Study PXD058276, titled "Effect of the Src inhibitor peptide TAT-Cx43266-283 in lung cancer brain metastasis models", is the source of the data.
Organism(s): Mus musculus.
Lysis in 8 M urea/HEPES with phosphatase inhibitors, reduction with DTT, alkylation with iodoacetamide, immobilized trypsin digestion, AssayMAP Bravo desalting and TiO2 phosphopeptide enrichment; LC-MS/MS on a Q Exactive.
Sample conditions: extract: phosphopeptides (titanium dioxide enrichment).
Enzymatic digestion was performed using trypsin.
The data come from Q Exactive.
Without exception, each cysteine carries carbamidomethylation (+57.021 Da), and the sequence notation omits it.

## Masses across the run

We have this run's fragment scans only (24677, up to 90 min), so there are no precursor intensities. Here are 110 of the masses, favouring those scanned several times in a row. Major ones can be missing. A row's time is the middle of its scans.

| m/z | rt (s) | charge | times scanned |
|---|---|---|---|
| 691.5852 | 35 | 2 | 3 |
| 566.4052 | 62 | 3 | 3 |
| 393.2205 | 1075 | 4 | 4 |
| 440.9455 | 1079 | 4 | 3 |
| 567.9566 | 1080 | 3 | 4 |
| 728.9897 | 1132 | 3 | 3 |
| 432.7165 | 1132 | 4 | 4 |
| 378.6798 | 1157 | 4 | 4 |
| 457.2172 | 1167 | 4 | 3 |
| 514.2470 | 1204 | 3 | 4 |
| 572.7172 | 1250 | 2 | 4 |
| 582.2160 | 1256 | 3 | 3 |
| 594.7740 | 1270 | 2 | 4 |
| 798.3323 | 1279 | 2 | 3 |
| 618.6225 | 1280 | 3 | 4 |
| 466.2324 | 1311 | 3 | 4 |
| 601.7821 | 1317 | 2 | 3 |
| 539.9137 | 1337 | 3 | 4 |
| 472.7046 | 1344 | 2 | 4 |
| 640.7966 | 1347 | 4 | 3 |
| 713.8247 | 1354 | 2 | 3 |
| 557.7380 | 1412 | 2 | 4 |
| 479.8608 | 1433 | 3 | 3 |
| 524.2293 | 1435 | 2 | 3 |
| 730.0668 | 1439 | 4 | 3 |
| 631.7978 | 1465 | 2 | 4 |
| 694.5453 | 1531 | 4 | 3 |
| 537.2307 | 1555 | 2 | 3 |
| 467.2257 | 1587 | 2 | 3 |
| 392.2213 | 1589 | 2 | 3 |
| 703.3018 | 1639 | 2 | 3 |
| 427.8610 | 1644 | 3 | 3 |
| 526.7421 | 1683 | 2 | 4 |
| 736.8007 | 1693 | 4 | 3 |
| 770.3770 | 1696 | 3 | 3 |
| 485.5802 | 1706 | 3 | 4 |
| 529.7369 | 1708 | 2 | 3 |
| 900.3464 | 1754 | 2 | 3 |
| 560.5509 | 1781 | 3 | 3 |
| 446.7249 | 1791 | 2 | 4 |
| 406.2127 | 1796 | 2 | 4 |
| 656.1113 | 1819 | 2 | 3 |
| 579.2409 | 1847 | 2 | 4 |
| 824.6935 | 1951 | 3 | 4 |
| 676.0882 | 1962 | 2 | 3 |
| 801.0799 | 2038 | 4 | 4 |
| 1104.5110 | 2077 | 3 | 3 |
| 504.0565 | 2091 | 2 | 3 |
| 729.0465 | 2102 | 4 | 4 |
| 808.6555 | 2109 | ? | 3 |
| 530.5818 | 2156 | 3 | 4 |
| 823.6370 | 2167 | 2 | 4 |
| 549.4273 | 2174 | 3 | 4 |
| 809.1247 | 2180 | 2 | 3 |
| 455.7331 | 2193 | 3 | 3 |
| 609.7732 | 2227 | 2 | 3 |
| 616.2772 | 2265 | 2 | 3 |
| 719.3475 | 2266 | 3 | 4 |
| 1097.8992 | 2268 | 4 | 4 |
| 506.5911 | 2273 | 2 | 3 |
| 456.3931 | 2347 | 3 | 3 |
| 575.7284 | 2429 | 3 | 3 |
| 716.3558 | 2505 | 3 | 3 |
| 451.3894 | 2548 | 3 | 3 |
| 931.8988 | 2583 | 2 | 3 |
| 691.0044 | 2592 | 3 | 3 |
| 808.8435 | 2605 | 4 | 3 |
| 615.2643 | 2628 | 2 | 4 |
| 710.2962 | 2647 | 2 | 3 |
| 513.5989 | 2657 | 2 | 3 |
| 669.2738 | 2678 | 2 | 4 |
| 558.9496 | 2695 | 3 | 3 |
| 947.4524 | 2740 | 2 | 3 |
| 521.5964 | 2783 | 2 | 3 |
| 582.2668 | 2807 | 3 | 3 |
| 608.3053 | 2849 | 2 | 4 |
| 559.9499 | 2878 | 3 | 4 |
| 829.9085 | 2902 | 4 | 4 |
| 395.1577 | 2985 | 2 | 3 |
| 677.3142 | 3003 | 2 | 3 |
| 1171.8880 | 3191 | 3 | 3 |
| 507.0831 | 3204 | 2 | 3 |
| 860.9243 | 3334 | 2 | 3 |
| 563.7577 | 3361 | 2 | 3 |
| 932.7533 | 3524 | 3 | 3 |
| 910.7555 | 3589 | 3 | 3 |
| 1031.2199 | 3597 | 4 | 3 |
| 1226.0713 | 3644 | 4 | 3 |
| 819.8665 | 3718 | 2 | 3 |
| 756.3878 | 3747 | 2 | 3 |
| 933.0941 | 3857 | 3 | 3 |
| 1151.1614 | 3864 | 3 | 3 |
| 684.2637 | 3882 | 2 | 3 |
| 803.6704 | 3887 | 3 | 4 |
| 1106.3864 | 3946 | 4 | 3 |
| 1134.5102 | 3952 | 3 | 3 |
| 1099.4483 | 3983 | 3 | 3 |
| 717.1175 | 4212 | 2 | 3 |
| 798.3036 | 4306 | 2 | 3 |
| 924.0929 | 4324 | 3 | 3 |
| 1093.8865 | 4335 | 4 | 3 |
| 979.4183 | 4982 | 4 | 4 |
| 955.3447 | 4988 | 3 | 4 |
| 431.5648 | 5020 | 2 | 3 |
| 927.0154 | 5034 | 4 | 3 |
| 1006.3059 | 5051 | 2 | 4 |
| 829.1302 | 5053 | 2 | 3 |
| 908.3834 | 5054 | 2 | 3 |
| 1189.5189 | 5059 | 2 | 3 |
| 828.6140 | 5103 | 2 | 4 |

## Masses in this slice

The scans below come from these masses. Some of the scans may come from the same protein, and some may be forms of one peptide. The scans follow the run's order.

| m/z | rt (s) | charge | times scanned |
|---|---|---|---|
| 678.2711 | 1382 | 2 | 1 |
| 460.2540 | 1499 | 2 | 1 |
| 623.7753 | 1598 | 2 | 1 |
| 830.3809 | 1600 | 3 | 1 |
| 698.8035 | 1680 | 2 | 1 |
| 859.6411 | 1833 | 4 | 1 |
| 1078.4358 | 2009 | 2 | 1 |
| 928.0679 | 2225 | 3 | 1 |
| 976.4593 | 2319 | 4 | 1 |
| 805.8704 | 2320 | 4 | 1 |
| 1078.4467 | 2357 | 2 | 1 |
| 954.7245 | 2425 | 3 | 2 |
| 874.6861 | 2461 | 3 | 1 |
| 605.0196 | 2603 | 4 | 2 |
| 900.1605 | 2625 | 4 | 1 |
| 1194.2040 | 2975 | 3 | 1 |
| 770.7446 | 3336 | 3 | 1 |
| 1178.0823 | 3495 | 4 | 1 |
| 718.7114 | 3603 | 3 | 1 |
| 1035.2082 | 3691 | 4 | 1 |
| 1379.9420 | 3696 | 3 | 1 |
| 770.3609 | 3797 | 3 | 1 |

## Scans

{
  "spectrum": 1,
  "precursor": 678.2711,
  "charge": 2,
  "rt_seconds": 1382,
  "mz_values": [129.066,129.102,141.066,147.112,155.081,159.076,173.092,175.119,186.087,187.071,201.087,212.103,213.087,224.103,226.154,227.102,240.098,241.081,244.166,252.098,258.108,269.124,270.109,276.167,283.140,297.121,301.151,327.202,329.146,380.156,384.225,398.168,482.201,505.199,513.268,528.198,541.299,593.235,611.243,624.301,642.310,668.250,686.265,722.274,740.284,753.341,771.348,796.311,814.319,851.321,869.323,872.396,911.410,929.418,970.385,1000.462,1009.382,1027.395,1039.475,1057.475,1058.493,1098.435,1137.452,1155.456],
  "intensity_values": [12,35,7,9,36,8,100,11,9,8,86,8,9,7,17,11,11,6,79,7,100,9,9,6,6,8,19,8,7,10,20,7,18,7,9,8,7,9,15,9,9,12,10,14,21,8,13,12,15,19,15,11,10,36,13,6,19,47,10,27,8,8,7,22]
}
Peptide: AEGAGTEEEGT[Phospho]PK
Posterior probability: 0.99
From: Brain acid soluble protein 1 (Basp1, Q91XV3)
Fragment ions:
| m/z | ion |
|---|---|
| 129.066 | int GA |
| 129.102 | y_1-H2O |
| 141.066 | int GT-H2O |
| 147.112 | y_1 |
| 159.076 | int GT |
| 173.092 | a_2 |
| 186.087 | int GAG |
| 187.071 | int EG |
| 201.087 | b_2 |
| 226.154 | y_2-H2O |
| 240.098 | b_3-H2O |
| 244.166 | y_2 |
| 258.108 | b_3 |
| 301.151 | a_4 |
| 327.202 | y_3-H3PO4 |
| 329.146 | b_4 |
| 384.225 | y_4-H3PO4 |
| 482.201 | y_4 |
| 505.199 | y_9-H2O 2+ |
| 513.268 | y_5-H3PO4 |
| 593.235 | y_5-H2O |
| 611.243 | y_5 |
| 642.310 | y_6-H3PO4 |
| 722.274 | y_6-H2O |
| 740.284 | y_6 |
| 771.348 | y_7-H3PO4 |
| 851.321 | y_7-H2O |
| 869.323 | y_7 |
| 872.396 | y_8-H3PO4 |
| 929.418 | y_9-H3PO4 |
| 970.385 | y_8 |
| 1000.462 | y_10-H3PO4 |
| 1009.382 | y_9-H2O |
| 1027.395 | y_9 |
| 1057.475 | y_11-H3PO4 |
| 1098.435 | y_10 |
| 1137.452 | y_11-H2O |
| 1155.456 | y_11 |

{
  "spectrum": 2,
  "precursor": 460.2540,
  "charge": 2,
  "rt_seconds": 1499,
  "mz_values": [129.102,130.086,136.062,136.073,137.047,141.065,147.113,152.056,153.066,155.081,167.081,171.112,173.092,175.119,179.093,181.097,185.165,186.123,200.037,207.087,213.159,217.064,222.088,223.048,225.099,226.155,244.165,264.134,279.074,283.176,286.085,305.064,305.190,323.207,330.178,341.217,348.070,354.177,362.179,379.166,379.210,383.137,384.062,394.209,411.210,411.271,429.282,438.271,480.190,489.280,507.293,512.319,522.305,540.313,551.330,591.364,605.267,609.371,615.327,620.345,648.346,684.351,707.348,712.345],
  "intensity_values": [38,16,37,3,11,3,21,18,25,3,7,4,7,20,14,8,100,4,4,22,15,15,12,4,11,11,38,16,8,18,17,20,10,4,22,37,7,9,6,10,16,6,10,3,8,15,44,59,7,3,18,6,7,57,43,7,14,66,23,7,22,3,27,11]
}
Peptide: VIPT[Phospho]KGPK
Posterior probability: 0.80
Runners-up: VIPT[Phospho]PGKK (0.15)
More than one peptide fits the precursor and some of the fragments.
From: Protein prune homolog 2 (Prune2, Q52KR3), if the peptide is right
Fragment ions for the leading candidate:
| m/z | ion |
|---|---|
| 129.102 | y_1-H2O |
| 130.086 | y_1-NH3 |
| 147.113 | y_1 |
| 185.165 | a_2 |
| 213.159 | b_2 |
| 226.155 | y_2-H2O |
| 244.165 | y_2 |
| 283.176 | y_3-H2O |
| 305.190 | y_6-H3PO4 2+ |
| 354.177 | y_6 2+ |
| 411.271 | y_4-H2O |
| 429.282 | y_4 |
| 512.319 | y_5-H3PO4 |
| 609.371 | y_6-H3PO4 |
| 707.348 | y_6 |

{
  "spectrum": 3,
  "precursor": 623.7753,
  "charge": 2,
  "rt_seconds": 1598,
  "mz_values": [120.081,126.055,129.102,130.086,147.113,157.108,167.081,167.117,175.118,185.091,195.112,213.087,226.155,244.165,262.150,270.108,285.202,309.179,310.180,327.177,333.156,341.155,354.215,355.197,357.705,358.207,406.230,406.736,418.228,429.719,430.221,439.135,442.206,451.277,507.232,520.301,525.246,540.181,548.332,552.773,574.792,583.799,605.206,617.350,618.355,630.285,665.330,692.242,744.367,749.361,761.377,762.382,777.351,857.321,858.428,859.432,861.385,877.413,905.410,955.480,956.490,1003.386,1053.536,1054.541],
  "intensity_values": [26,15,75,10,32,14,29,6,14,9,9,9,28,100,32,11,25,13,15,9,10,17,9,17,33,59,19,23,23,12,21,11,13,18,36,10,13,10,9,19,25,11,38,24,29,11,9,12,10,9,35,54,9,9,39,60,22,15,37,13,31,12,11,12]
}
Peptide: RTS[Phospho]DSTFQPK
Posterior probability: 0.65
Runners-up: RT[Phospho]SDSTFQPK (0.30)
The fragments leave the site open.
From: Protein prune homolog 2 (Prune2, Q52KR3)
Fragment ions for the leading candidate:
| m/z | ion |
|---|---|
| 120.081 | imm. F |
| 129.102 | y_1-H2O |
| 130.086 | y_1-NH3 |
| 147.113 | y_1 |
| 226.155 | y_2-H2O |
| 244.165 | y_2 |
| 327.177 | b_3-H3PO4 |
| 354.215 | y_3-H2O |
| 355.197 | y_3-NH3 |
| 442.206 | b_4-H3PO4 |
| 540.181 | b_4 |
| 574.792 | precursor-H3PO4 2+ |
| 630.285 | b_6-H3PO4 |
| 777.351 | b_7-H3PO4 |
| 857.321 | b_7-H2O |
| 905.410 | b_8-H3PO4 |
| 1003.386 | b_8 |

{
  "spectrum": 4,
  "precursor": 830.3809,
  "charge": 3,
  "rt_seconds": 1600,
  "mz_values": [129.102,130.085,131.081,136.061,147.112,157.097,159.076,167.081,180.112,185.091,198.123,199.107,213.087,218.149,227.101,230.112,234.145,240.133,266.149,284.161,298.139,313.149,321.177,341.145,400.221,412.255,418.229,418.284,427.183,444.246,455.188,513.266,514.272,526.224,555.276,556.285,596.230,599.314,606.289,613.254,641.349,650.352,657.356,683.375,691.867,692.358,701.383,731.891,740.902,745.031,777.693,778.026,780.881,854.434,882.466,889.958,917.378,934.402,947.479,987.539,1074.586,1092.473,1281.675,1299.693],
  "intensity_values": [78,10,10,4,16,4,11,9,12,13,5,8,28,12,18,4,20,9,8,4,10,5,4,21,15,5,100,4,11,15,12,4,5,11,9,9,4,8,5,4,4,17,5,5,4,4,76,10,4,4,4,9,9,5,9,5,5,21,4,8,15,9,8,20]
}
Peptide: ASPDQNASTHT[Phospho]PQSSAKPSVPSSK
Posterior probability: 0.75
Runners-up: ASPDQNAS[Phospho]THTPQSSAKPSVPSSK (0.20); ASPDQNAST[Phospho]HTPQSSAKPSVPSSK (0.05)
The fragments leave the site open.
From: Clathrin interactor 1 (Clint1, Q99KN9)
Fragment ions for the leading candidate:
| m/z | ion |
|---|---|
| 129.102 | y_1-H2O |
| 130.085 | y_1-NH3 |
| 131.081 | a_2 |
| 147.112 | y_1 |
| 157.097 | int SP-CO |
| 159.076 | b_2 |
| 167.081 | int SP-H2O |
| 185.091 | int SP |
| 213.087 | int PD |
| 234.145 | y_2 |
| 266.149 | int PSV-H2O |
| 284.161 | int PSV |
| 313.149 | int PQS |
| 321.177 | y_3 |
| 341.145 | int PDQ |
| 400.221 | y_4-H2O |
| 412.255 | int KPSV |
| 418.229 | y_4 |
| 455.188 | int PDQN |
| 526.224 | int PDQNA |
| 555.276 | int PSVPSS |
| 596.230 | b_6-NH3 |
| 599.314 | int PQSSAK |
| 613.254 | b_6 |
| 641.349 | y_13-H2O 2+ |
| 650.352 | y_13 2+ |
| 683.375 | y_7-H2O |
| 691.867 | y_14-H3PO4 2+ |
| 701.383 | y_7 |
| 777.693 | y_22 3+ |
| 778.026 | y_22 3+ iso1 |
| 854.434 | y_17-H3PO4 2+ |
| 889.958 | y_18-H3PO4 2+ |
| 934.402 | b_18-H2O 2+ |
| 987.539 | y_10 |
| 1074.586 | y_11 |
| 1092.473 | b_11-H3PO4 |
| 1281.675 | y_13-H2O |
| 1299.693 | y_13 |

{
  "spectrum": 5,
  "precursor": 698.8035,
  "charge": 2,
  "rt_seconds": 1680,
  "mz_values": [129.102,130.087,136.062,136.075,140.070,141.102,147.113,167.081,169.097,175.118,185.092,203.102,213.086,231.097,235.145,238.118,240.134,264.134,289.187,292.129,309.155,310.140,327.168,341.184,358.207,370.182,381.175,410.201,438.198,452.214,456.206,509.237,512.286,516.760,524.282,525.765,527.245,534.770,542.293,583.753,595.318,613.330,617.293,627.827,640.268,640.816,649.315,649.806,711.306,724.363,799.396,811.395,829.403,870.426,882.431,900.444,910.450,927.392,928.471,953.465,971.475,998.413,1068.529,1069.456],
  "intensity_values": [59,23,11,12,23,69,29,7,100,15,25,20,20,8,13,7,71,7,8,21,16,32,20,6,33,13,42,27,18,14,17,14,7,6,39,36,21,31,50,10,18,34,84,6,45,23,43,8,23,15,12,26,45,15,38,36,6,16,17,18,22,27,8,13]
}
Peptide: ETPAASEAPSS[Phospho]AAK
Posterior probability: 0.90
Runners-up: ETPAASEAPS[Phospho]SAAK (0.10)
The fragments leave the site open.
From: Brain acid soluble protein 1 (Basp1, Q91XV3)
Fragment ions for the leading candidate:
| m/z | ion |
|---|---|
| 129.102 | y_1-H2O |
| 130.087 | y_1-NH3 |
| 147.113 | y_1 |
| 203.102 | a_2 |
| 213.086 | b_2-H2O |
| 231.097 | b_2 |
| 240.134 | int PAA |
| 289.187 | y_3 |
| 310.140 | b_3-H2O |
| 327.168 | int PAAS |
| 341.184 | int TPAA |
| 358.207 | y_4-H3PO4 |
| 381.175 | b_4-H2O |
| 452.214 | b_5-H2O |
| 456.206 | int PAASE |
| 527.245 | int PAASEA |
| 534.770 | y_12-H3PO4 2+ |
| 542.293 | y_6-H3PO4 |
| 583.753 | y_12 2+ |
| 613.330 | y_7-H3PO4 |
| 640.268 | y_6 |
| 649.806 | precursor-H3PO4 2+ |
| 711.306 | y_7 |
| 829.403 | y_9-H3PO4 |
| 900.444 | y_10-H3PO4 |
| 927.392 | y_9 |
| 971.475 | y_11-H3PO4 |
| 998.413 | y_10 |
| 1068.529 | y_12-H3PO4 |
| 1069.456 | y_11 |

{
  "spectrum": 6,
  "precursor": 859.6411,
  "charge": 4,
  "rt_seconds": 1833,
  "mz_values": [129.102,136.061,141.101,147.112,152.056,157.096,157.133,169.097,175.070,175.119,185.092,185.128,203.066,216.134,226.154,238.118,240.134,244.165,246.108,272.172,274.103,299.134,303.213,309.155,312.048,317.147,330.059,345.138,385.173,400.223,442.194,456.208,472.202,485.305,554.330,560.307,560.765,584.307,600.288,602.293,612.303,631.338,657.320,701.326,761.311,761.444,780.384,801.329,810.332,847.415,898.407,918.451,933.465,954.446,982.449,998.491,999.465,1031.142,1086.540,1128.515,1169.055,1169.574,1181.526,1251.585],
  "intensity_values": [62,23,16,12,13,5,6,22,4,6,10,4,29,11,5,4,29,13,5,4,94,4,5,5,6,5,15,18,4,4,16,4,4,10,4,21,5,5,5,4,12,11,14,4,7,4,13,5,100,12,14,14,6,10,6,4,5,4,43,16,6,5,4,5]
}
Peptide: SDAAPAASDSKPSSAEPAPSSKET[Phospho]PAASEAPSSAAK
Posterior probability: 0.50
Runners-up: SDAAPAASDSKPSSAEPAPSS[Phospho]KETPAASEAPSSAAK (0.25); SDAAPAASDSKPSSAEPAPS[Phospho]SKETPAASEAPSSAAK (0.15)
The fragments leave the site open.
From: Brain acid soluble protein 1 (Basp1, Q91XV3)
Fragment ions for the leading candidate:
| m/z | ion |
|---|---|
| 129.102 | y_1-H2O |
| 147.112 | y_1 |
| 175.070 | a_2 |
| 203.066 | b_2 |
| 240.134 | int AAP |
| 246.108 | a_3 |
| 274.103 | b_3 |
| 317.147 | a_4 |
| 345.138 | b_4 |
| 385.173 | int SAEP |
| 442.194 | b_5 |
| 456.208 | int PAASE |
| 472.202 | int PSSAE |
| 560.307 | y_6 |
| 631.338 | y_7 |
| 847.415 | y_9 |
| 898.407 | y_18 2+ |
| 918.451 | y_10 |
| 933.465 | y_20-H3PO4 2+ |
| 982.449 | y_20 2+ |
| 1031.142 | y_32 3+ |
| 1086.540 | y_12 |
| 1169.055 | y_25-H3PO4 2+ |
| 1169.574 | y_13-H3PO4 |

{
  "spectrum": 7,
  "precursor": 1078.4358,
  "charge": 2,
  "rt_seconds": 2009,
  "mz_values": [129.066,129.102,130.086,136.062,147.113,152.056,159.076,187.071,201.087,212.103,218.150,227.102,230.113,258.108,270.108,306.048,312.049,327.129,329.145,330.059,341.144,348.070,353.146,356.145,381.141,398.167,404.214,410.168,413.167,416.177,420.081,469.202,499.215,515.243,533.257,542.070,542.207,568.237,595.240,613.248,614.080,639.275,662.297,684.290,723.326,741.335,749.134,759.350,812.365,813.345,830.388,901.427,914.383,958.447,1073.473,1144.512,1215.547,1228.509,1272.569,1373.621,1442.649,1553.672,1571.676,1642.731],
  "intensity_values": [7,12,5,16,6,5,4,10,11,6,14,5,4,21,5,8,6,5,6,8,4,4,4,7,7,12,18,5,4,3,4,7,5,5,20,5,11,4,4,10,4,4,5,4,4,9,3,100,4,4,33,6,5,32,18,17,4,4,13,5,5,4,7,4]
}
Peptide: AGEASAES[Phospho]TGAADGAAPEEGEAK
Posterior probability: 0.95
From: Brain acid soluble protein 1 (Basp1, Q91XV3)
Fragment ions:
| m/z | ion |
|---|---|
| 129.066 | b_2 |
| 129.102 | y_1-H2O |
| 130.086 | y_1-NH3 |
| 147.113 | y_1 |
| 159.076 | int AS |
| 187.071 | int GE |
| 201.087 | int EA |
| 218.150 | y_2 |
| 227.102 | int PE |
| 230.113 | a_3 |
| 258.108 | b_3 |
| 329.145 | b_4 |
| 356.145 | int PEE |
| 398.167 | b_5-H2O |
| 404.214 | y_4 |
| 413.167 | int PEEG |
| 416.177 | b_5 |
| 469.202 | b_6-H2O |
| 515.243 | y_5-H2O |
| 533.257 | y_5 |
| 542.207 | int PEEGE |
| 613.248 | int PEEGEA |
| 662.297 | y_6 |
| 741.335 | y_7-H2O |
| 759.350 | y_7 |
| 830.388 | y_8 |
| 901.427 | y_9 |
| 958.447 | y_10 |
| 1073.473 | y_11 |
| 1144.512 | y_12 |
| 1215.547 | y_13 |
| 1228.509 | b_15-H3PO4 |
| 1272.569 | y_14 |
| 1373.621 | y_15 |
| 1442.649 | y_16-H3PO4 |
| 1571.676 | y_17-H3PO4 |
| 1642.731 | y_18-H3PO4 |

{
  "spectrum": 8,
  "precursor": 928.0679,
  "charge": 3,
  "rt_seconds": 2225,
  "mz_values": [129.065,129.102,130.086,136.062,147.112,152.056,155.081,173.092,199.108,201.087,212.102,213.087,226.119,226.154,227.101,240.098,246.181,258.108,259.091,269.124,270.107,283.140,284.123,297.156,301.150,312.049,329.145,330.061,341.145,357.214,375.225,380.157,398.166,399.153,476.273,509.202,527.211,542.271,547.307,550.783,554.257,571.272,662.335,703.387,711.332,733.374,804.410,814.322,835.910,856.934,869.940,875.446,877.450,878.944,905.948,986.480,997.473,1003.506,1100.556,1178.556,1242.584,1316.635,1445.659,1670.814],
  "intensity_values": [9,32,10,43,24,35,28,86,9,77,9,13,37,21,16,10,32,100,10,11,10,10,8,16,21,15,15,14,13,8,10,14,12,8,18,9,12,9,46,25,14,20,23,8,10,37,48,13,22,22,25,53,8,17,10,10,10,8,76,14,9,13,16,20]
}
Compared with scan 1, the neutral mass is about 1426.65 Da heavier. Recurring here: that scan's b_2, b_3, b_4 and y_1. Shifted by that mass: that scan's y_2 to 1670.814 (y_16 here).
Peptide: AEGAGTEEEGT[Phospho]PKESEPQAAADATEVK
Posterior probability: 0.90
Runners-up: AEGAGT[Phospho]EEEGTPKESEPQAAADATEVK (0.05)
The fragments leave the site open.
From: Brain acid soluble protein 1 (Basp1, Q91XV3)
Fragment ions for the leading candidate:
| m/z | ion |
|---|---|
| 129.065 | int GA |
| 129.102 | y_1-H2O |
| 130.086 | y_1-NH3 |
| 147.112 | y_1 |
| 173.092 | a_2 |
| 199.108 | int EP-CO |
| 201.087 | b_2 |
| 226.119 | int PQ |
| 226.154 | int PK |
| 227.101 | int EP |
| 240.098 | b_3-H2O |
| 246.181 | y_2 |
| 258.108 | b_3 |
| 259.091 | int EE |
| 297.156 | int PQA |
| 301.150 | a_4 |
| 329.145 | b_4 |
| 357.214 | y_3-H2O |
| 375.225 | y_3 |
| 476.273 | y_4 |
| 542.271 | y_11-NH3 2+ |
| 547.307 | y_5 |
| 550.783 | y_11 2+ |
| 554.257 | int PQAAAD |
| 571.272 | int PKESE |
| 662.335 | y_6 |
| 733.374 | y_7 |
| 804.410 | y_8 |
| 835.910 | y_16 2+ |
| 875.446 | y_9 |
| 905.948 | y_18-H3PO4 2+ |
| 986.480 | y_10-NH3 |
| 1003.506 | y_10 |
| 1100.556 | y_11 |
| 1242.584 | y_25-H3PO4 2+ |
| 1316.635 | y_13 |
| 1445.659 | y_14 |
| 1670.814 | y_16 |

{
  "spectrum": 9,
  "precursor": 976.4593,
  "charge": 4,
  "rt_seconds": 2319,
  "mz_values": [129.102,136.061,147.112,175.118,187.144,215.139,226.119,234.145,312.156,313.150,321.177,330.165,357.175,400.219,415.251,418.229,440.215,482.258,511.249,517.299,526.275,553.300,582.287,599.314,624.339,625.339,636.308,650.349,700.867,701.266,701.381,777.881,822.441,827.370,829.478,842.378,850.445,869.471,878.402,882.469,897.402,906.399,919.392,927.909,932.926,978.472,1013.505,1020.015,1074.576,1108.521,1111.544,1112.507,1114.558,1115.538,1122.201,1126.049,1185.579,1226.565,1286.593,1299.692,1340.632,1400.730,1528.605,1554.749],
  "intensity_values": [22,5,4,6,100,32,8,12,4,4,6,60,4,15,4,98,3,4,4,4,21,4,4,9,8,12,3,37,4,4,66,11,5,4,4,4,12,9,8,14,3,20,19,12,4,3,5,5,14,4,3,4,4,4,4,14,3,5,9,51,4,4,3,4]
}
Peptide: TIDLGAAAHYTGDKAS[Phospho]PDQNASTHTPQSSAKPSVPSSK
Posterior probability: 0.90
From: Clathrin interactor 1 (Clint1, Q99KN9)
Fragment ions:
| m/z | ion |
|---|---|
| 129.102 | y_1-H2O |
| 147.112 | y_1 |
| 187.144 | a_2 |
| 215.139 | b_2 |
| 226.119 | int PQ |
| 234.145 | y_2 |
| 312.156 | b_3-H2O |
| 313.150 | int PQS |
| 321.177 | y_3 |
| 330.165 | b_3 |
| 357.175 | int DLGA |
| 400.219 | y_4-H2O |
| 418.229 | y_4 |
| 482.258 | b_5-H2O |
| 517.299 | y_5 |
| 553.300 | b_6-H2O |
| 599.314 | int PQSSAK |
| 624.339 | b_7-H2O |
| 650.349 | y_13 2+ |
| 700.867 | y_14 2+ |
| 701.381 | y_7 |
| 777.881 | b_16-H3PO4 2+ |
| 822.441 | a_9 |
| 829.478 | y_8 |
| 850.445 | b_9 |
| 1013.505 | b_10 |
| 1020.015 | y_20 2+ |
| 1074.576 | y_11 |
| 1114.558 | b_11 |
| 1126.049 | y_22 2+ |
| 1286.593 | b_13 |
| 1299.692 | y_13 |
| 1400.730 | y_14 |
| 1554.749 | b_16-H3PO4 |

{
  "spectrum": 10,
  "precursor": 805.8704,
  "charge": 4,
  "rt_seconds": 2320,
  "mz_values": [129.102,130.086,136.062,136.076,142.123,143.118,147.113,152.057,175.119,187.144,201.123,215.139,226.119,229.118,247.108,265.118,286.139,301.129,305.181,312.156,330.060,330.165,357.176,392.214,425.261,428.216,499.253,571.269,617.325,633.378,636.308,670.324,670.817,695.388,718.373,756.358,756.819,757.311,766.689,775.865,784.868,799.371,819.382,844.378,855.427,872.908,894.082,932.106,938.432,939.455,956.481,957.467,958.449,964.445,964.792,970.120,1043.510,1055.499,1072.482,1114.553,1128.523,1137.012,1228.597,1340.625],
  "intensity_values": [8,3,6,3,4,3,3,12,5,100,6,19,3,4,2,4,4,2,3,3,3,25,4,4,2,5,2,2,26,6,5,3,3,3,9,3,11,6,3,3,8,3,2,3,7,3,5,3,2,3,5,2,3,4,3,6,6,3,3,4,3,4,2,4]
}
Relative to scan 9, the neutral mass is about 682.36 Da lighter. Shared peaks include that scan's b_2, b_3, b_11 and y_1. Shifted by that mass, divided by the ion's charge: that scan's y_11 to 392.214 (y_4 here), y_13 to 617.325 (y_6 here), y_14 to 718.373 (y_7 here), y_22 2+ to 784.868 (y_15 2+ here).
Peptide: TIDLGAAAHYTGDKAS[Phospho]PDQNASTHTPQSSAK
Posterior probability: 0.98
From: Clathrin interactor 1 (Clint1, Q99KN9)
Fragment ions:
| m/z | ion |
|---|---|
| 129.102 | y_1-H2O |
| 130.086 | y_1-NH3 |
| 136.076 | imm. Y |
| 147.113 | y_1 |
| 187.144 | a_2 |
| 201.123 | y_2-NH3 |
| 215.139 | b_2 |
| 226.119 | int PQ |
| 229.118 | int ID |
| 247.108 | int YT-H2O |
| 265.118 | int YT |
| 286.139 | int DLG |
| 301.129 | int HY |
| 305.181 | y_3 |
| 312.156 | b_3-H2O |
| 330.165 | b_3 |
| 357.176 | int DLGA |
| 392.214 | y_4 |
| 428.216 | y_8 2+ |
| 617.325 | y_6 |
| 718.373 | y_7 |
| 775.865 | y_15-H2O 2+ |
| 784.868 | y_15 2+ |
| 819.382 | y_16-H3PO4 2+ |
| 855.427 | y_8 |
| 939.455 | y_9-NH3 |
| 956.481 | y_9 |
| 964.445 | y_28 3+ |
| 1043.510 | y_10 |
| 1055.499 | y_21-H3PO4 2+ |
| 1114.553 | b_11 |
| 1228.597 | y_12 |
| 1340.625 | y_27-H3PO4 2+ |

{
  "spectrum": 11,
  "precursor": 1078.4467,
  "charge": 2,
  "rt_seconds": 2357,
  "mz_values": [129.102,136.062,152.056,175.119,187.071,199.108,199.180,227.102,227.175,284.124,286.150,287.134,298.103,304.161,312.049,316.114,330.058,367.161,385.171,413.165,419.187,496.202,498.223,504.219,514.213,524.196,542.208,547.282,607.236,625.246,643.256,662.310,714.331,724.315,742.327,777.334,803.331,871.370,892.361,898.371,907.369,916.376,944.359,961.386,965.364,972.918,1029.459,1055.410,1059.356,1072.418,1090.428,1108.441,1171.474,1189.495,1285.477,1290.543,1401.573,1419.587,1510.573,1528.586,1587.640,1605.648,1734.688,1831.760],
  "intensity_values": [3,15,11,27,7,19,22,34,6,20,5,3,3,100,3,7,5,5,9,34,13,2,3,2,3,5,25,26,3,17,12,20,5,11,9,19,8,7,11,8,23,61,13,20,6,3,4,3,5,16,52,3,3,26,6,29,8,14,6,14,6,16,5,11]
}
Peptide: LLPEGEETVES[Phospho]DDDKDER
Posterior probability: 0.99
From: UPF0690 protein C1orf52 homolog (Q9CWU4)
Fragment ions:
| m/z | ion |
|---|---|
| 175.119 | y_1 |
| 187.071 | int EG |
| 199.108 | int PE-CO |
| 199.180 | a_2 |
| 227.102 | int PE |
| 227.175 | b_2 |
| 284.124 | int PEG |
| 286.150 | y_2-H2O |
| 287.134 | y_2-NH3 |
| 298.103 | int EGE-H2O |
| 304.161 | y_2 |
| 316.114 | int EGE |
| 413.165 | int PEGE |
| 419.187 | y_3 |
| 542.208 | int PEGEE |
| 547.282 | y_4 |
| 643.256 | int PEGEET |
| 662.310 | y_5 |
| 777.334 | y_6 |
| 803.331 | y_14-H3PO4 2+ |
| 892.361 | y_7 |
| 916.376 | y_16-H3PO4 2+ |
| 961.386 | y_8-H3PO4 |
| 965.364 | y_16 2+ |
| 972.918 | y_17-H3PO4 2+ |
| 1029.459 | precursor-H3PO4 2+ |
| 1059.356 | y_8 |
| 1090.428 | y_9-H3PO4 |
| 1189.495 | y_10-H3PO4 |
| 1290.543 | y_11-H3PO4 |
| 1419.587 | y_12-H3PO4 |
| 1605.648 | y_14-H3PO4 |
| 1734.688 | y_15-H3PO4 |

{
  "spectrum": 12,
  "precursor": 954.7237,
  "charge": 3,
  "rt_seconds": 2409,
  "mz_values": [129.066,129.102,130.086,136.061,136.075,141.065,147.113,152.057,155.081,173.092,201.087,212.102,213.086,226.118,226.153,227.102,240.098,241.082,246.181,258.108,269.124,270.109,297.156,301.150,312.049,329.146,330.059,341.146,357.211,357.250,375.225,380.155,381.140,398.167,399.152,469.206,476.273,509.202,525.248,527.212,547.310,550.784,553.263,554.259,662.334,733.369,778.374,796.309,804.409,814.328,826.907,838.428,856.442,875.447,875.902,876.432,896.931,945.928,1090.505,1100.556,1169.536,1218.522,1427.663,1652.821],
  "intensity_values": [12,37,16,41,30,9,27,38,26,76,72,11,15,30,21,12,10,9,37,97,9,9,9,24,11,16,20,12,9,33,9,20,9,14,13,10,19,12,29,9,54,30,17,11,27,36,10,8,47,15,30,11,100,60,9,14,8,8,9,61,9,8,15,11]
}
Against scan 8, this peptide measures about 79.97 Da heavier. Recurring here: scan 8's y_4, y_5, y_6, y_7, y_8, y_9, y_11 and y_11 2+. Shifted by that mass, divided by the ion's charge: that scan's y_16 2+ to 875.902.
Peptide: AEGAGTEEEGT[Phospho]PKES[Phospho]EPQAAADATEVK
Posterior probability: 0.95
From: Brain acid soluble protein 1 (Basp1, Q91XV3)
Fragment ions:
| m/z | ion |
|---|---|
| 129.066 | int GA |
| 129.102 | y_1-H2O |
| 130.086 | y_1-NH3 |
| 147.113 | y_1 |
| 173.092 | a_2 |
| 201.087 | b_2 |
| 226.118 | int PQ |
| 226.153 | int PK |
| 227.102 | int EP |
| 240.098 | b_3-H2O |
| 246.181 | y_2 |
| 258.108 | b_3 |
| 297.156 | int PQA |
| 301.150 | a_4 |
| 329.146 | b_4 |
| 357.211 | y_3-H2O |
| 375.225 | y_3 |
| 469.206 | b_6-H2O |
| 476.273 | y_4 |
| 547.310 | y_5 |
| 550.784 | y_11 2+ |
| 554.259 | int PQAAAD |
| 662.334 | y_6 |
| 733.369 | y_7 |
| 778.374 | y_15-H3PO4 2+ |
| 804.409 | y_8 |
| 826.907 | y_16-H3PO4 2+ |
| 875.447 | y_9 |
| 875.902 | y_16 2+ |
| 945.928 | y_18-H3PO4 2+ |
| 1100.556 | y_11 |
| 1218.522 | y_23-H3PO4 2+ |
| 1427.663 | y_14-H3PO4 |
| 1652.821 | y_16-H3PO4 |

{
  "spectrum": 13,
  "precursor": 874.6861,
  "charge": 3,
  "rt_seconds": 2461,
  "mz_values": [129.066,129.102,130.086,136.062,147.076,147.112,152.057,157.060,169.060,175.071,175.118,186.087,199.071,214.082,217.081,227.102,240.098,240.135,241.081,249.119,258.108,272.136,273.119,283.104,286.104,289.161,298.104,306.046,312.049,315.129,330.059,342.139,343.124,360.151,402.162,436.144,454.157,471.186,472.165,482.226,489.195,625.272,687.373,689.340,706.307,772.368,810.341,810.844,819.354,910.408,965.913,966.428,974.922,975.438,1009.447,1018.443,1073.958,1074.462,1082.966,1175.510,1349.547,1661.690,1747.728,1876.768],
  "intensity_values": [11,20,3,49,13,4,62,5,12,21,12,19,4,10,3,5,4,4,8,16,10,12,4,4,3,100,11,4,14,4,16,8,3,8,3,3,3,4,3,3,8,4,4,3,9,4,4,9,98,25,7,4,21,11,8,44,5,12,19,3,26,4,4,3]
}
Peptide: SSGQESES[Phospho]IPEYTAEEEREDNR
Posterior probability: 0.90
From: Protein prune homolog 2 (Prune2, Q52KR3)
Fragment ions:
| m/z | ion |
|---|---|
| 147.076 | a_2 |
| 157.060 | b_2-H2O |
| 175.071 | b_2 |
| 175.118 | y_1 |
| 186.087 | int GQ |
| 199.071 | int ES-H2O |
| 214.082 | b_3-H2O |
| 217.081 | int ES |
| 227.102 | int PE |
| 240.098 | int QE-H2O |
| 258.108 | int QE |
| 272.136 | y_2-NH3 |
| 273.119 | int SGQ |
| 289.161 | y_2 |
| 315.129 | int GQE |
| 342.139 | b_4-H2O |
| 343.124 | b_4-NH3 |
| 360.151 | b_4 |
| 402.162 | int SGQE |
| 471.186 | b_5-H2O |
| 472.165 | b_5-NH3 |
| 489.195 | b_5 |
| 706.307 | y_11 2+ |
| 810.341 | y_13-H2O 2+ |
| 810.844 | y_13-NH3 2+ |
| 819.354 | y_13 2+ |
| 910.408 | y_15-H3PO4 2+ |
| 974.922 | y_16-H3PO4 2+ |
| 1018.443 | y_17-H3PO4 2+ |
| 1082.966 | y_18-H3PO4 2+ |
| 1175.510 | y_20-H3PO4 2+ |

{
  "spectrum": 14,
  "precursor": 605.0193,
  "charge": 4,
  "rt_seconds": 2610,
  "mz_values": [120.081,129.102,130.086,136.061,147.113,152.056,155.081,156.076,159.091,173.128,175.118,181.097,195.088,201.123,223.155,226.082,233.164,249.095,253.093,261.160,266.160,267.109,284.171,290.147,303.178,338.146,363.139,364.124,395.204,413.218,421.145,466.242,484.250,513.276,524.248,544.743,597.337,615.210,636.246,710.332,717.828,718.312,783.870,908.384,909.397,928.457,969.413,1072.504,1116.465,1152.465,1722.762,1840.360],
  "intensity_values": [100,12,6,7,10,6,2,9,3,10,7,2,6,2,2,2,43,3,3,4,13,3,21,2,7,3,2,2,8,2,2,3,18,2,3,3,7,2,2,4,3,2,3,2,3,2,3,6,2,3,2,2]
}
Peptide: no peptide assigned

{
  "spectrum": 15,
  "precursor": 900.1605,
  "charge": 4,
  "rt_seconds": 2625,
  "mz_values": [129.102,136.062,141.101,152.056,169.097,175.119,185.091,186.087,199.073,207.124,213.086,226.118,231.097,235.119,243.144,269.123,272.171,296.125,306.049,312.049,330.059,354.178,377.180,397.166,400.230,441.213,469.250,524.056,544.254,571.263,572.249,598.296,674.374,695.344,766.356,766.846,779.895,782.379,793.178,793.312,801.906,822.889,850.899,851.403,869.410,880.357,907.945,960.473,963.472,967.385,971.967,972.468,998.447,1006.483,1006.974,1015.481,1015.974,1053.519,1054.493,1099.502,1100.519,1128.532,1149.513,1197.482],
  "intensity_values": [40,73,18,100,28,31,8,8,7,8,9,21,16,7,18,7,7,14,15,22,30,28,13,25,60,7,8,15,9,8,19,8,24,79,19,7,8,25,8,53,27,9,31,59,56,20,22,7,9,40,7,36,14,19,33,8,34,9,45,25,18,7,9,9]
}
Peptide: QPEPHPGSLQPHQDLGLESPAGQTESSPES[Phospho]PQR
Posterior probability: 0.90
From: Coiled-coil domain-containing protein 86 (Ccdc86, Q9JJ89)
Fragment ions:
| m/z | ion |
|---|---|
| 141.101 | int PA-CO |
| 169.097 | int PA |
| 175.119 | y_1 |
| 185.091 | int SP |
| 186.087 | int GQ |
| 207.124 | int PH-CO |
| 213.086 | int TE-H2O |
| 226.118 | b_2 |
| 231.097 | int TE |
| 235.119 | int PH |
| 354.178 | int PAGQ |
| 397.166 | y_6 2+ |
| 400.230 | y_3 |
| 469.250 | y_4-H3PO4 |
| 571.263 | b_5-H2O |
| 572.249 | b_5-NH3 |
| 598.296 | y_5-H3PO4 |
| 695.344 | y_6-H3PO4 |
| 766.356 | b_14-NH3 2+ |
| 782.379 | y_7-H3PO4 |
| 822.889 | b_15-NH3 2+ |
| 851.403 | b_16-NH3 2+ |
| 869.410 | y_8-H3PO4 |
| 880.357 | y_7 |
| 907.945 | b_17-NH3 2+ |
| 967.385 | y_8 |
| 971.967 | b_18-H2O 2+ |
| 972.468 | b_18-NH3 2+ |
| 998.447 | y_9-H3PO4 |
| 1015.481 | b_19-H2O 2+ |
| 1015.974 | b_19-NH3 2+ |
| 1053.519 | b_10-H2O |
| 1054.493 | b_10-NH3 |
| 1099.502 | y_10-H3PO4 |
| 1128.532 | b_22-NH3 2+ |
| 1197.482 | y_10 |

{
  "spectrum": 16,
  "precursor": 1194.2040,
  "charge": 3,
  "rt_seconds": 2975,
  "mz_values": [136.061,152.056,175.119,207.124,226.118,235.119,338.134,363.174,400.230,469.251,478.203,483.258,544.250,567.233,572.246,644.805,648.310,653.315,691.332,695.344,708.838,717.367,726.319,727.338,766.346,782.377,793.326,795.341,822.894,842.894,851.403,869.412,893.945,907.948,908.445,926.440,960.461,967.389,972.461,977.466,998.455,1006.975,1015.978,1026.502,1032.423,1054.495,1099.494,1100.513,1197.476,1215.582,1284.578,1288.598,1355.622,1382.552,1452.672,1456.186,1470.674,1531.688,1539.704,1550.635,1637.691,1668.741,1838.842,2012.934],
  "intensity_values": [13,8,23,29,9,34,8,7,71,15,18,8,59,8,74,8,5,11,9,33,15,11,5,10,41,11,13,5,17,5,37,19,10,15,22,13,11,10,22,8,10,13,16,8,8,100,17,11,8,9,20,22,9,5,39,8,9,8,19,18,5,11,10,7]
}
Against scan 15, this peptide measures about 17.02 Da lighter. The peaks in common include scan 15's y_1, y_3, y_8 and y_10.
Peptide: [Gln->pyro-Glu]-QPEPHPGSLQPHQDLGLESPAGQTESSPES[Phospho]PQR
Posterior probability: 0.99
From: Coiled-coil domain-containing protein 86 (Ccdc86, Q9JJ89)
Fragment ions:
| m/z | ion |
|---|---|
| 175.119 | y_1 |
| 207.124 | int PH-CO |
| 226.118 | int QP |
| 235.119 | int PH |
| 338.134 | b_3 |
| 363.174 | int QPH |
| 400.230 | y_3 |
| 469.251 | y_4-H3PO4 |
| 478.203 | int PHQD |
| 483.258 | int PGSLQ |
| 544.250 | a_5 |
| 567.233 | y_4 |
| 572.246 | b_5 |
| 644.805 | b_12 2+ |
| 648.310 | int PHQDLG |
| 695.344 | y_6-H3PO4 |
| 708.838 | b_13 2+ |
| 726.319 | b_7 |
| 766.346 | b_14 2+ |
| 782.377 | y_7-H3PO4 |
| 793.326 | y_6 |
| 795.341 | b_8-H2O |
| 822.894 | b_15 2+ |
| 842.894 | b_16-NH3 2+ |
| 851.403 | b_16 2+ |
| 869.412 | y_8-H3PO4 |
| 907.948 | b_17 2+ |
| 908.445 | b_17 2+ iso1 |
| 926.440 | b_9 |
| 967.389 | y_8 |
| 972.461 | b_18 2+ |
| 998.455 | y_9-H3PO4 |
| 1006.975 | b_19-H2O 2+ |
| 1015.978 | b_19 2+ |
| 1026.502 | a_10 |
| 1054.495 | b_10 |
| 1099.494 | y_10-H3PO4 |
| 1197.476 | y_10 |
| 1284.578 | y_12-H3PO4 |
| 1288.598 | b_12 |
| 1355.622 | y_13-H3PO4 |
| 1382.552 | y_12 |
| 1452.672 | y_14-H3PO4 |
| 1456.186 | y_28-H3PO4 2+ |
| 1531.688 | b_14 |
| 1539.704 | y_15-H3PO4 |
| 1550.635 | y_14 |
| 1637.691 | y_15 |
| 1668.741 | y_16-H3PO4 |
| 1838.842 | y_18-H3PO4 |
| 2012.934 | b_19-H2O |

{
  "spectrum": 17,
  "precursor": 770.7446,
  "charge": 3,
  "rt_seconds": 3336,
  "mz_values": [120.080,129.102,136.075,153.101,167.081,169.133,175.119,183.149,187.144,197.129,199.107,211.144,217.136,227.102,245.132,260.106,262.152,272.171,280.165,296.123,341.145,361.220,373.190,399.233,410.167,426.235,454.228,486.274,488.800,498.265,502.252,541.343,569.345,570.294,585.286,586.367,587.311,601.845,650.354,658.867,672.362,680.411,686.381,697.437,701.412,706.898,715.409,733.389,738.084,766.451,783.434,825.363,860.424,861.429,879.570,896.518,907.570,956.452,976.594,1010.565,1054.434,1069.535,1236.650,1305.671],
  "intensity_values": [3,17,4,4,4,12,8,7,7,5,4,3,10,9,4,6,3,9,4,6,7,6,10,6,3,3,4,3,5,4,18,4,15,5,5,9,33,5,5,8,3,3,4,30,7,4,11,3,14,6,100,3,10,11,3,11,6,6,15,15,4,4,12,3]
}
Peptide: RLEGLKPLS[Phospho]PENLPVPEVSR
Posterior probability: 0.99
From: Coiled-coil domain-containing protein 86 (Ccdc86, Q9JJ89)
Fragment ions:
| m/z | ion |
|---|---|
| 169.133 | int PV-CO |
| 175.119 | y_1 |
| 183.149 | int PL-CO |
| 197.129 | int PV |
| 199.107 | int PE-CO |
| 211.144 | int PL |
| 227.102 | int PE |
| 262.152 | y_2 |
| 341.145 | int PEN |
| 361.220 | y_3 |
| 399.233 | b_3 |
| 454.228 | int PENL |
| 488.800 | b_9-H3PO4 2+ |
| 541.343 | a_5 |
| 569.345 | b_5 |
| 570.294 | y_5-NH3 |
| 587.311 | y_5 |
| 601.845 | b_11-H3PO4 2+ |
| 658.867 | b_12-H3PO4 2+ |
| 680.411 | b_6-NH3 |
| 686.381 | y_6 |
| 697.437 | b_6 |
| 715.409 | b_13-H3PO4 2+ |
| 738.084 | precursor-H3PO4 3+ |
| 783.434 | y_7 |
| 879.570 | a_8 |
| 896.518 | y_8 |
| 907.570 | b_8 |
| 976.594 | b_9-H3PO4 |
| 1010.565 | y_9 |
| 1236.650 | y_11 |
| 1305.671 | y_12-H3PO4 |

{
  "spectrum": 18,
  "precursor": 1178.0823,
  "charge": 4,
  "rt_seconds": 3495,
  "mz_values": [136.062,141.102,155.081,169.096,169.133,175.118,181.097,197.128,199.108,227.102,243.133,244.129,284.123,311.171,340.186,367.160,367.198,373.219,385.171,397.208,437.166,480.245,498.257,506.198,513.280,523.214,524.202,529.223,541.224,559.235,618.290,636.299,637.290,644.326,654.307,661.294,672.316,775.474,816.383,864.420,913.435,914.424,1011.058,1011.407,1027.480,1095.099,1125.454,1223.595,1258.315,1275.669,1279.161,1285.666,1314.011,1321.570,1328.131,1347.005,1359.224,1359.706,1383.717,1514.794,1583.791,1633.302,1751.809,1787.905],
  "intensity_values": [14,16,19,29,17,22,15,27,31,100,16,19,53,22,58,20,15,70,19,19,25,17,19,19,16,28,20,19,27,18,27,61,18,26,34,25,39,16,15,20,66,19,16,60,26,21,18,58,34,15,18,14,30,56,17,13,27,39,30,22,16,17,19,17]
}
Peptide: unknown

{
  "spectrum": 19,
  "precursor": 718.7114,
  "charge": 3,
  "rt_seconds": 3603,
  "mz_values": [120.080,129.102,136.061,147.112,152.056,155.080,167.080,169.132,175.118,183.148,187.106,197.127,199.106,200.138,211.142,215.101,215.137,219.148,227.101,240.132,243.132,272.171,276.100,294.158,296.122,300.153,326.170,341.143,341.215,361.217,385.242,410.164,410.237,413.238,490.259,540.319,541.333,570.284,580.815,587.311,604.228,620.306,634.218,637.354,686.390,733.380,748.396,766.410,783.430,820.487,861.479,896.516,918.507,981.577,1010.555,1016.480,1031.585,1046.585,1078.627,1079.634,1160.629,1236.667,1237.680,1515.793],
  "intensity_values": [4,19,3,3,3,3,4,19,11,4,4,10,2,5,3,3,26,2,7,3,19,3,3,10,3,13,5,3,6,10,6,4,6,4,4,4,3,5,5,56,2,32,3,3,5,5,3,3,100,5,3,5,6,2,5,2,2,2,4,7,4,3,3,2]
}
Compared with scan 17, the neutral mass is about 156.10 Da lighter. Recurring here: scan 17's y_1, y_3, y_5, y_7, y_8 and y_9. Shifted by that mass: scan 17's b_3 to 243.132 (b_2 here), b_5 to 413.238 (b_4 here), b_6 to 541.333 (b_5 here).
Peptide: LEGLKPLS[Phospho]PENLPVPEVSR
Posterior probability: 0.99
From: Coiled-coil domain-containing protein 86 (Ccdc86, Q9JJ89)
Fragment ions:
| m/z | ion |
|---|---|
| 169.132 | int PV-CO |
| 175.118 | y_1 |
| 183.148 | int PL-CO |
| 187.106 | int VS |
| 197.127 | int PV |
| 199.106 | int PE-CO |
| 211.142 | int PL |
| 215.137 | a_2 |
| 227.101 | int PE |
| 243.132 | b_2 |
| 294.158 | y_5 2+ |
| 300.153 | b_3 |
| 326.170 | int VPE |
| 341.143 | int PEN |
| 361.217 | y_3 |
| 385.242 | a_4 |
| 413.238 | b_4 |
| 490.259 | y_4 |
| 541.333 | b_5 |
| 570.284 | y_5-NH3 |
| 580.815 | b_11-H3PO4 2+ |
| 587.311 | y_5 |
| 637.354 | b_12-H3PO4 2+ |
| 766.410 | y_7-NH3 |
| 783.430 | y_7 |
| 820.487 | b_8-H3PO4 |
| 896.516 | y_8 |
| 1010.555 | y_9 |
| 1046.585 | b_10-H3PO4 |
| 1160.629 | b_11-H3PO4 |
| 1515.793 | y_14-H3PO4 |

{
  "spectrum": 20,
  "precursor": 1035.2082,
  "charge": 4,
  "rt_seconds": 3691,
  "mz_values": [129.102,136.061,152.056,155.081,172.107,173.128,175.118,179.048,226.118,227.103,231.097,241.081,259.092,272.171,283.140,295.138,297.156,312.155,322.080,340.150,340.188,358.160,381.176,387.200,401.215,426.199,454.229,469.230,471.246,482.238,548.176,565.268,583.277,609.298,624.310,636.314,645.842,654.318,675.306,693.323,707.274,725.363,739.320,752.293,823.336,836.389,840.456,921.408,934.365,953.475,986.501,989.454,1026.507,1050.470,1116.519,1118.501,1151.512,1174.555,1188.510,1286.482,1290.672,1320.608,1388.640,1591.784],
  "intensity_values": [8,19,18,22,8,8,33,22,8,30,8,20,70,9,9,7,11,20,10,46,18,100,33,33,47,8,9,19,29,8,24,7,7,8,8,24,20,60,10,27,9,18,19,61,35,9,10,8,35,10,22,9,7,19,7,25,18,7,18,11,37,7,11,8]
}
Peptide: EEVIPGS[Phospho]PEPCPGQQAPGPEPSQPAQELTVQAPSS[Phospho]PER
Posterior probability: 0.55
Runners-up: EEVIPGSPEPCPGQQAPGPEPS[Phospho]QPAQELTVQAPSS[Phospho]PER (0.20); EEVIPGS[Phospho]PEPCPGQQAPGPEPSQPAQELTVQAPS[Phospho]SPER (0.10)
The fragments leave the site open.
From: Coiled-coil domain-containing protein 86 (Ccdc86, Q9JJ89)
Fragment ions for the leading candidate:
| m/z | ion |
|---|---|
| 155.081 | int PG |
| 175.118 | y_1 |
| 226.118 | int QP |
| 227.103 | int PE |
| 231.097 | a_2 |
| 241.081 | b_2-H2O |
| 259.092 | b_2 |
| 283.140 | int PGQ |
| 297.156 | int QAP |
| 322.080 | int PGS[Phospho] |
| 340.150 | b_3-H2O |
| 358.160 | b_3 |
| 381.176 | int PGPE |
| 401.215 | y_3 |
| 426.199 | int PAQE |
| 471.246 | b_4 |
| 482.238 | int PGQQA |
| 548.176 | int PGS[Phospho]PE |
| 609.298 | int PSQPAQ |
| 654.318 | y_6-H3PO4 |
| 725.363 | y_7-H3PO4 |
| 752.293 | y_6 |
| 823.336 | y_7 |
| 836.389 | y_15-H2O 2+ |
| 934.365 | y_8-NH3 |
| 1050.470 | y_9 |
| 1151.512 | y_10 |
| 1591.784 | y_15-H3PO4 |

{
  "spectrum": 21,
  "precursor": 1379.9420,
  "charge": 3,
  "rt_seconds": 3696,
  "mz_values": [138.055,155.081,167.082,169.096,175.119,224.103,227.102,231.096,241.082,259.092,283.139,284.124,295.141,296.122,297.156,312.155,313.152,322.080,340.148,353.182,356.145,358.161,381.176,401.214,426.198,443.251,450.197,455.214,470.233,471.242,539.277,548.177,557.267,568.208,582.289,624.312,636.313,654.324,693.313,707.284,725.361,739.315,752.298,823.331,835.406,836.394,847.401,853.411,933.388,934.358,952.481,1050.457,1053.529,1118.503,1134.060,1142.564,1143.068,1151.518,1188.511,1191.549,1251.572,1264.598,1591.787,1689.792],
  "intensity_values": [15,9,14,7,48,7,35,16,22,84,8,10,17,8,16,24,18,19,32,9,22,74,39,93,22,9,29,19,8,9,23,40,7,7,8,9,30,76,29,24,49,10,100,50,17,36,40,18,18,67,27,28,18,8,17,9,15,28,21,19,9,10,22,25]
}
Peptide: EEVIPGS[Phospho]PEPCPGQQAPGPEPSQPAQELTVQAPSS[Phospho]PER
Posterior probability: 0.90
From: Coiled-coil domain-containing protein 86 (Ccdc86, Q9JJ89)
Fragment ions:
| m/z | ion |
|---|---|
| 155.081 | int PG |
| 169.096 | int AP |
| 175.119 | y_1 |
| 227.102 | int PE |
| 231.096 | a_2 |
| 241.082 | b_2-H2O |
| 259.092 | b_2 |
| 283.139 | int PGQ |
| 284.124 | int GPE |
| 295.141 | int PSQ-H2O |
| 297.156 | int QAP |
| 313.152 | int PSQ |
| 322.080 | int PGS[Phospho] |
| 340.148 | b_3-H2O |
| 358.161 | b_3 |
| 381.176 | int PGPE |
| 401.214 | y_3 |
| 426.198 | int PAQE |
| 443.251 | a_4 |
| 470.233 | y_4-H3PO4 |
| 471.242 | b_4 |
| 548.177 | int PGS[Phospho]PE |
| 557.267 | y_5-H3PO4 |
| 568.208 | y_4 |
| 654.324 | y_6-H3PO4 |
| 725.361 | y_7-H3PO4 |
| 752.298 | y_6 |
| 823.331 | y_7 |
| 836.394 | y_15-H2O 2+ |
| 853.411 | y_8-H3PO4 |
| 933.388 | y_8-H2O |
| 934.358 | y_8-NH3 |
| 952.481 | y_9-H3PO4 |
| 1050.457 | y_9 |
| 1053.529 | y_10-H3PO4 |
| 1142.564 | y_22-H3PO4 2+ |
| 1143.068 | y_22-H3PO4 2+ iso1 |
| 1151.518 | y_10 |
| 1191.549 | y_22 2+ |
| 1264.598 | y_11 |
| 1591.787 | y_15-H3PO4 |
| 1689.792 | y_15 |

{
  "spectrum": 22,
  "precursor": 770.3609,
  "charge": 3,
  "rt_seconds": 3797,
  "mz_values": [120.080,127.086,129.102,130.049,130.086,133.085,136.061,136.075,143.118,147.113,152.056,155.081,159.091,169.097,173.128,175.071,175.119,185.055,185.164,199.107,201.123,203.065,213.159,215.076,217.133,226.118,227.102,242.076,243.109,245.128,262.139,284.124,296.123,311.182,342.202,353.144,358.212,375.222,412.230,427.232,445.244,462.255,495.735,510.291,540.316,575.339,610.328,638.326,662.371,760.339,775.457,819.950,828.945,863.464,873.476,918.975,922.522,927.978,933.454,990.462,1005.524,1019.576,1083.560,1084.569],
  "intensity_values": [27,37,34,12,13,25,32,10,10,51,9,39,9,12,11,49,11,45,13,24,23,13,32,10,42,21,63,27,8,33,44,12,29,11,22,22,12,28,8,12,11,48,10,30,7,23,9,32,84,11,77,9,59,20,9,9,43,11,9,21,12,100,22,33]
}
Peptide: DSGPES[Phospho]PGRTPEPFLSLSLDK
Posterior probability: 0.95
Runners-up: DSGPESPGRT[Phospho]PEPFLSLSLDK (0.05)
The fragments leave the site open.
From: Protein prune homolog 2 (Prune2, Q52KR3)
Fragment ions for the leading candidate:
| m/z | ion |
|---|---|
| 120.080 | imm. F |
| 127.086 | int GP-CO |
| 129.102 | y_1-H2O |
| 130.086 | y_1-NH3 |
| 147.113 | y_1 |
| 155.081 | int GP |
| 173.128 | int LS-CO |
| 175.071 | a_2 |
| 185.055 | b_2-H2O |
| 199.107 | int TP |
| 201.123 | int LS |
| 203.065 | b_2 |
| 217.133 | int PF-CO |
| 227.102 | int PE |
| 242.076 | b_3-H2O |
| 245.128 | int PF |
| 262.139 | y_2 |
| 284.124 | int GPE |
| 311.182 | int PGR |
| 358.212 | int PFL |
| 375.222 | y_3 |
| 412.230 | int PGRT |
| 445.244 | int PFLS |
| 462.255 | y_4 |
| 510.291 | y_9 2+ |
| 575.339 | y_5 |
| 638.326 | int PGRTPE |
| 662.371 | y_6 |
| 775.457 | y_7 |
| 819.950 | y_15-H2O 2+ |
| 828.945 | y_15 2+ |
| 863.464 | y_16-H3PO4 2+ |
| 922.522 | y_8 |
| 927.978 | y_17-H3PO4 2+ |
| 1019.576 | y_9 |

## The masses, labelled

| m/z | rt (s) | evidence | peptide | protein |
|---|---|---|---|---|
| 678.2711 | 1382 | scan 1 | AEGAGTEEEGT[Phospho]PK | Basp1 |
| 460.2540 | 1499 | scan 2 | VIPT[Phospho]KGPK (uncertain) | Prune2, if the peptide is right |
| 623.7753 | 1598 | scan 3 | RTS[Phospho]DSTFQPK (site uncertain) | Prune2 |
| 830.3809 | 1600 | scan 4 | ASPDQNASTHT[Phospho]PQSSAKPSVPSSK (site uncertain) | Clint1 |
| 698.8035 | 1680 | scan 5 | ETPAASEAPSS[Phospho]AAK (site uncertain) | Basp1 |
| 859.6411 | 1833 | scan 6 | SDAAPAASDSKPSSAEPAPSSKET[Phospho]PAASEAPSSAAK (site uncertain) | Basp1 |
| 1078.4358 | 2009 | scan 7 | AGEASAES[Phospho]TGAADGAAPEEGEAK | Basp1 |
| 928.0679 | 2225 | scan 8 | AEGAGTEEEGT[Phospho]PKESEPQAAADATEVK (site uncertain) | Basp1 |
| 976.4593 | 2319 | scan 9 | TIDLGAAAHYTGDKAS[Phospho]PDQNASTHTPQSSAKPSVPSSK | Clint1 |
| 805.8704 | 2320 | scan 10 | TIDLGAAAHYTGDKAS[Phospho]PDQNASTHTPQSSAK | Clint1 |
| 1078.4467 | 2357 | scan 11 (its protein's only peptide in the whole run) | LLPEGEETVES[Phospho]DDDKDER | UPF0690 protein C1orf52 homolog (Q9CWU4) (rests on one peptide) |
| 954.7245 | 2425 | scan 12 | AEGAGTEEEGT[Phospho]PKES[Phospho]EPQAAADATEVK | Basp1 |
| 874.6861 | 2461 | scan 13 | SSGQESES[Phospho]IPEYTAEEEREDNR | Prune2 |
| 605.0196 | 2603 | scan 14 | unknown | - |
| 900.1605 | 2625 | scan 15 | QPEPHPGSLQPHQDLGLESPAGQTESSPES[Phospho]PQR | Ccdc86 |
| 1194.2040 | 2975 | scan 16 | [Gln->pyro-Glu]-QPEPHPGSLQPHQDLGLESPAGQTESSPES[Phospho]PQR | Ccdc86 |
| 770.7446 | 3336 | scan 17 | RLEGLKPLS[Phospho]PENLPVPEVSR | Ccdc86 |
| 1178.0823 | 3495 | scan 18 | unknown | - |
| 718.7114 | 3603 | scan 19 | LEGLKPLS[Phospho]PENLPVPEVSR | Ccdc86 |
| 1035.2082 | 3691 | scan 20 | EEVIPGS[Phospho]PEPCPGQQAPGPEPSQPAQELTVQAPSS[Phospho]PER (site uncertain) | Ccdc86 |
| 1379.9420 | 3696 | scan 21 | EEVIPGS[Phospho]PEPCPGQQAPGPEPSQPAQELTVQAPSS[Phospho]PER | Ccdc86 |
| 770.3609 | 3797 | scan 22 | DSGPES[Phospho]PGRTPEPFLSLSLDK (site uncertain) | Prune2 |

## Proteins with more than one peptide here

- Scans 1, 5, 6, 7, 8 and 12: 5 peptides of Brain acid soluble protein 1 (Basp1, Q91XV3). These scans cover residues 26-52, 124-146 and 160-195 of its 226 residues.
- Scans 3, 13 and 22: 3 peptides of Protein prune homolog 2 (Prune2, Q52KR3). These scans cover residues 694-703, 2633-2653 and 2843-2864 of its 3084 residues. Scan 2 may belong here too.
- Scans 4, 9 and 10: 3 peptides of Clathrin interactor 1 (Clint1, Q99KN9). These scans cover residues 292-329 of its 631 residues.
- Scans 15, 16, 17, 19, 20 and 21: 4 peptides of Coiled-coil domain-containing protein 86 (Ccdc86, Q9JJ89). These scans cover residues 10-29, 165-197 and 219-256 of its 426 residues.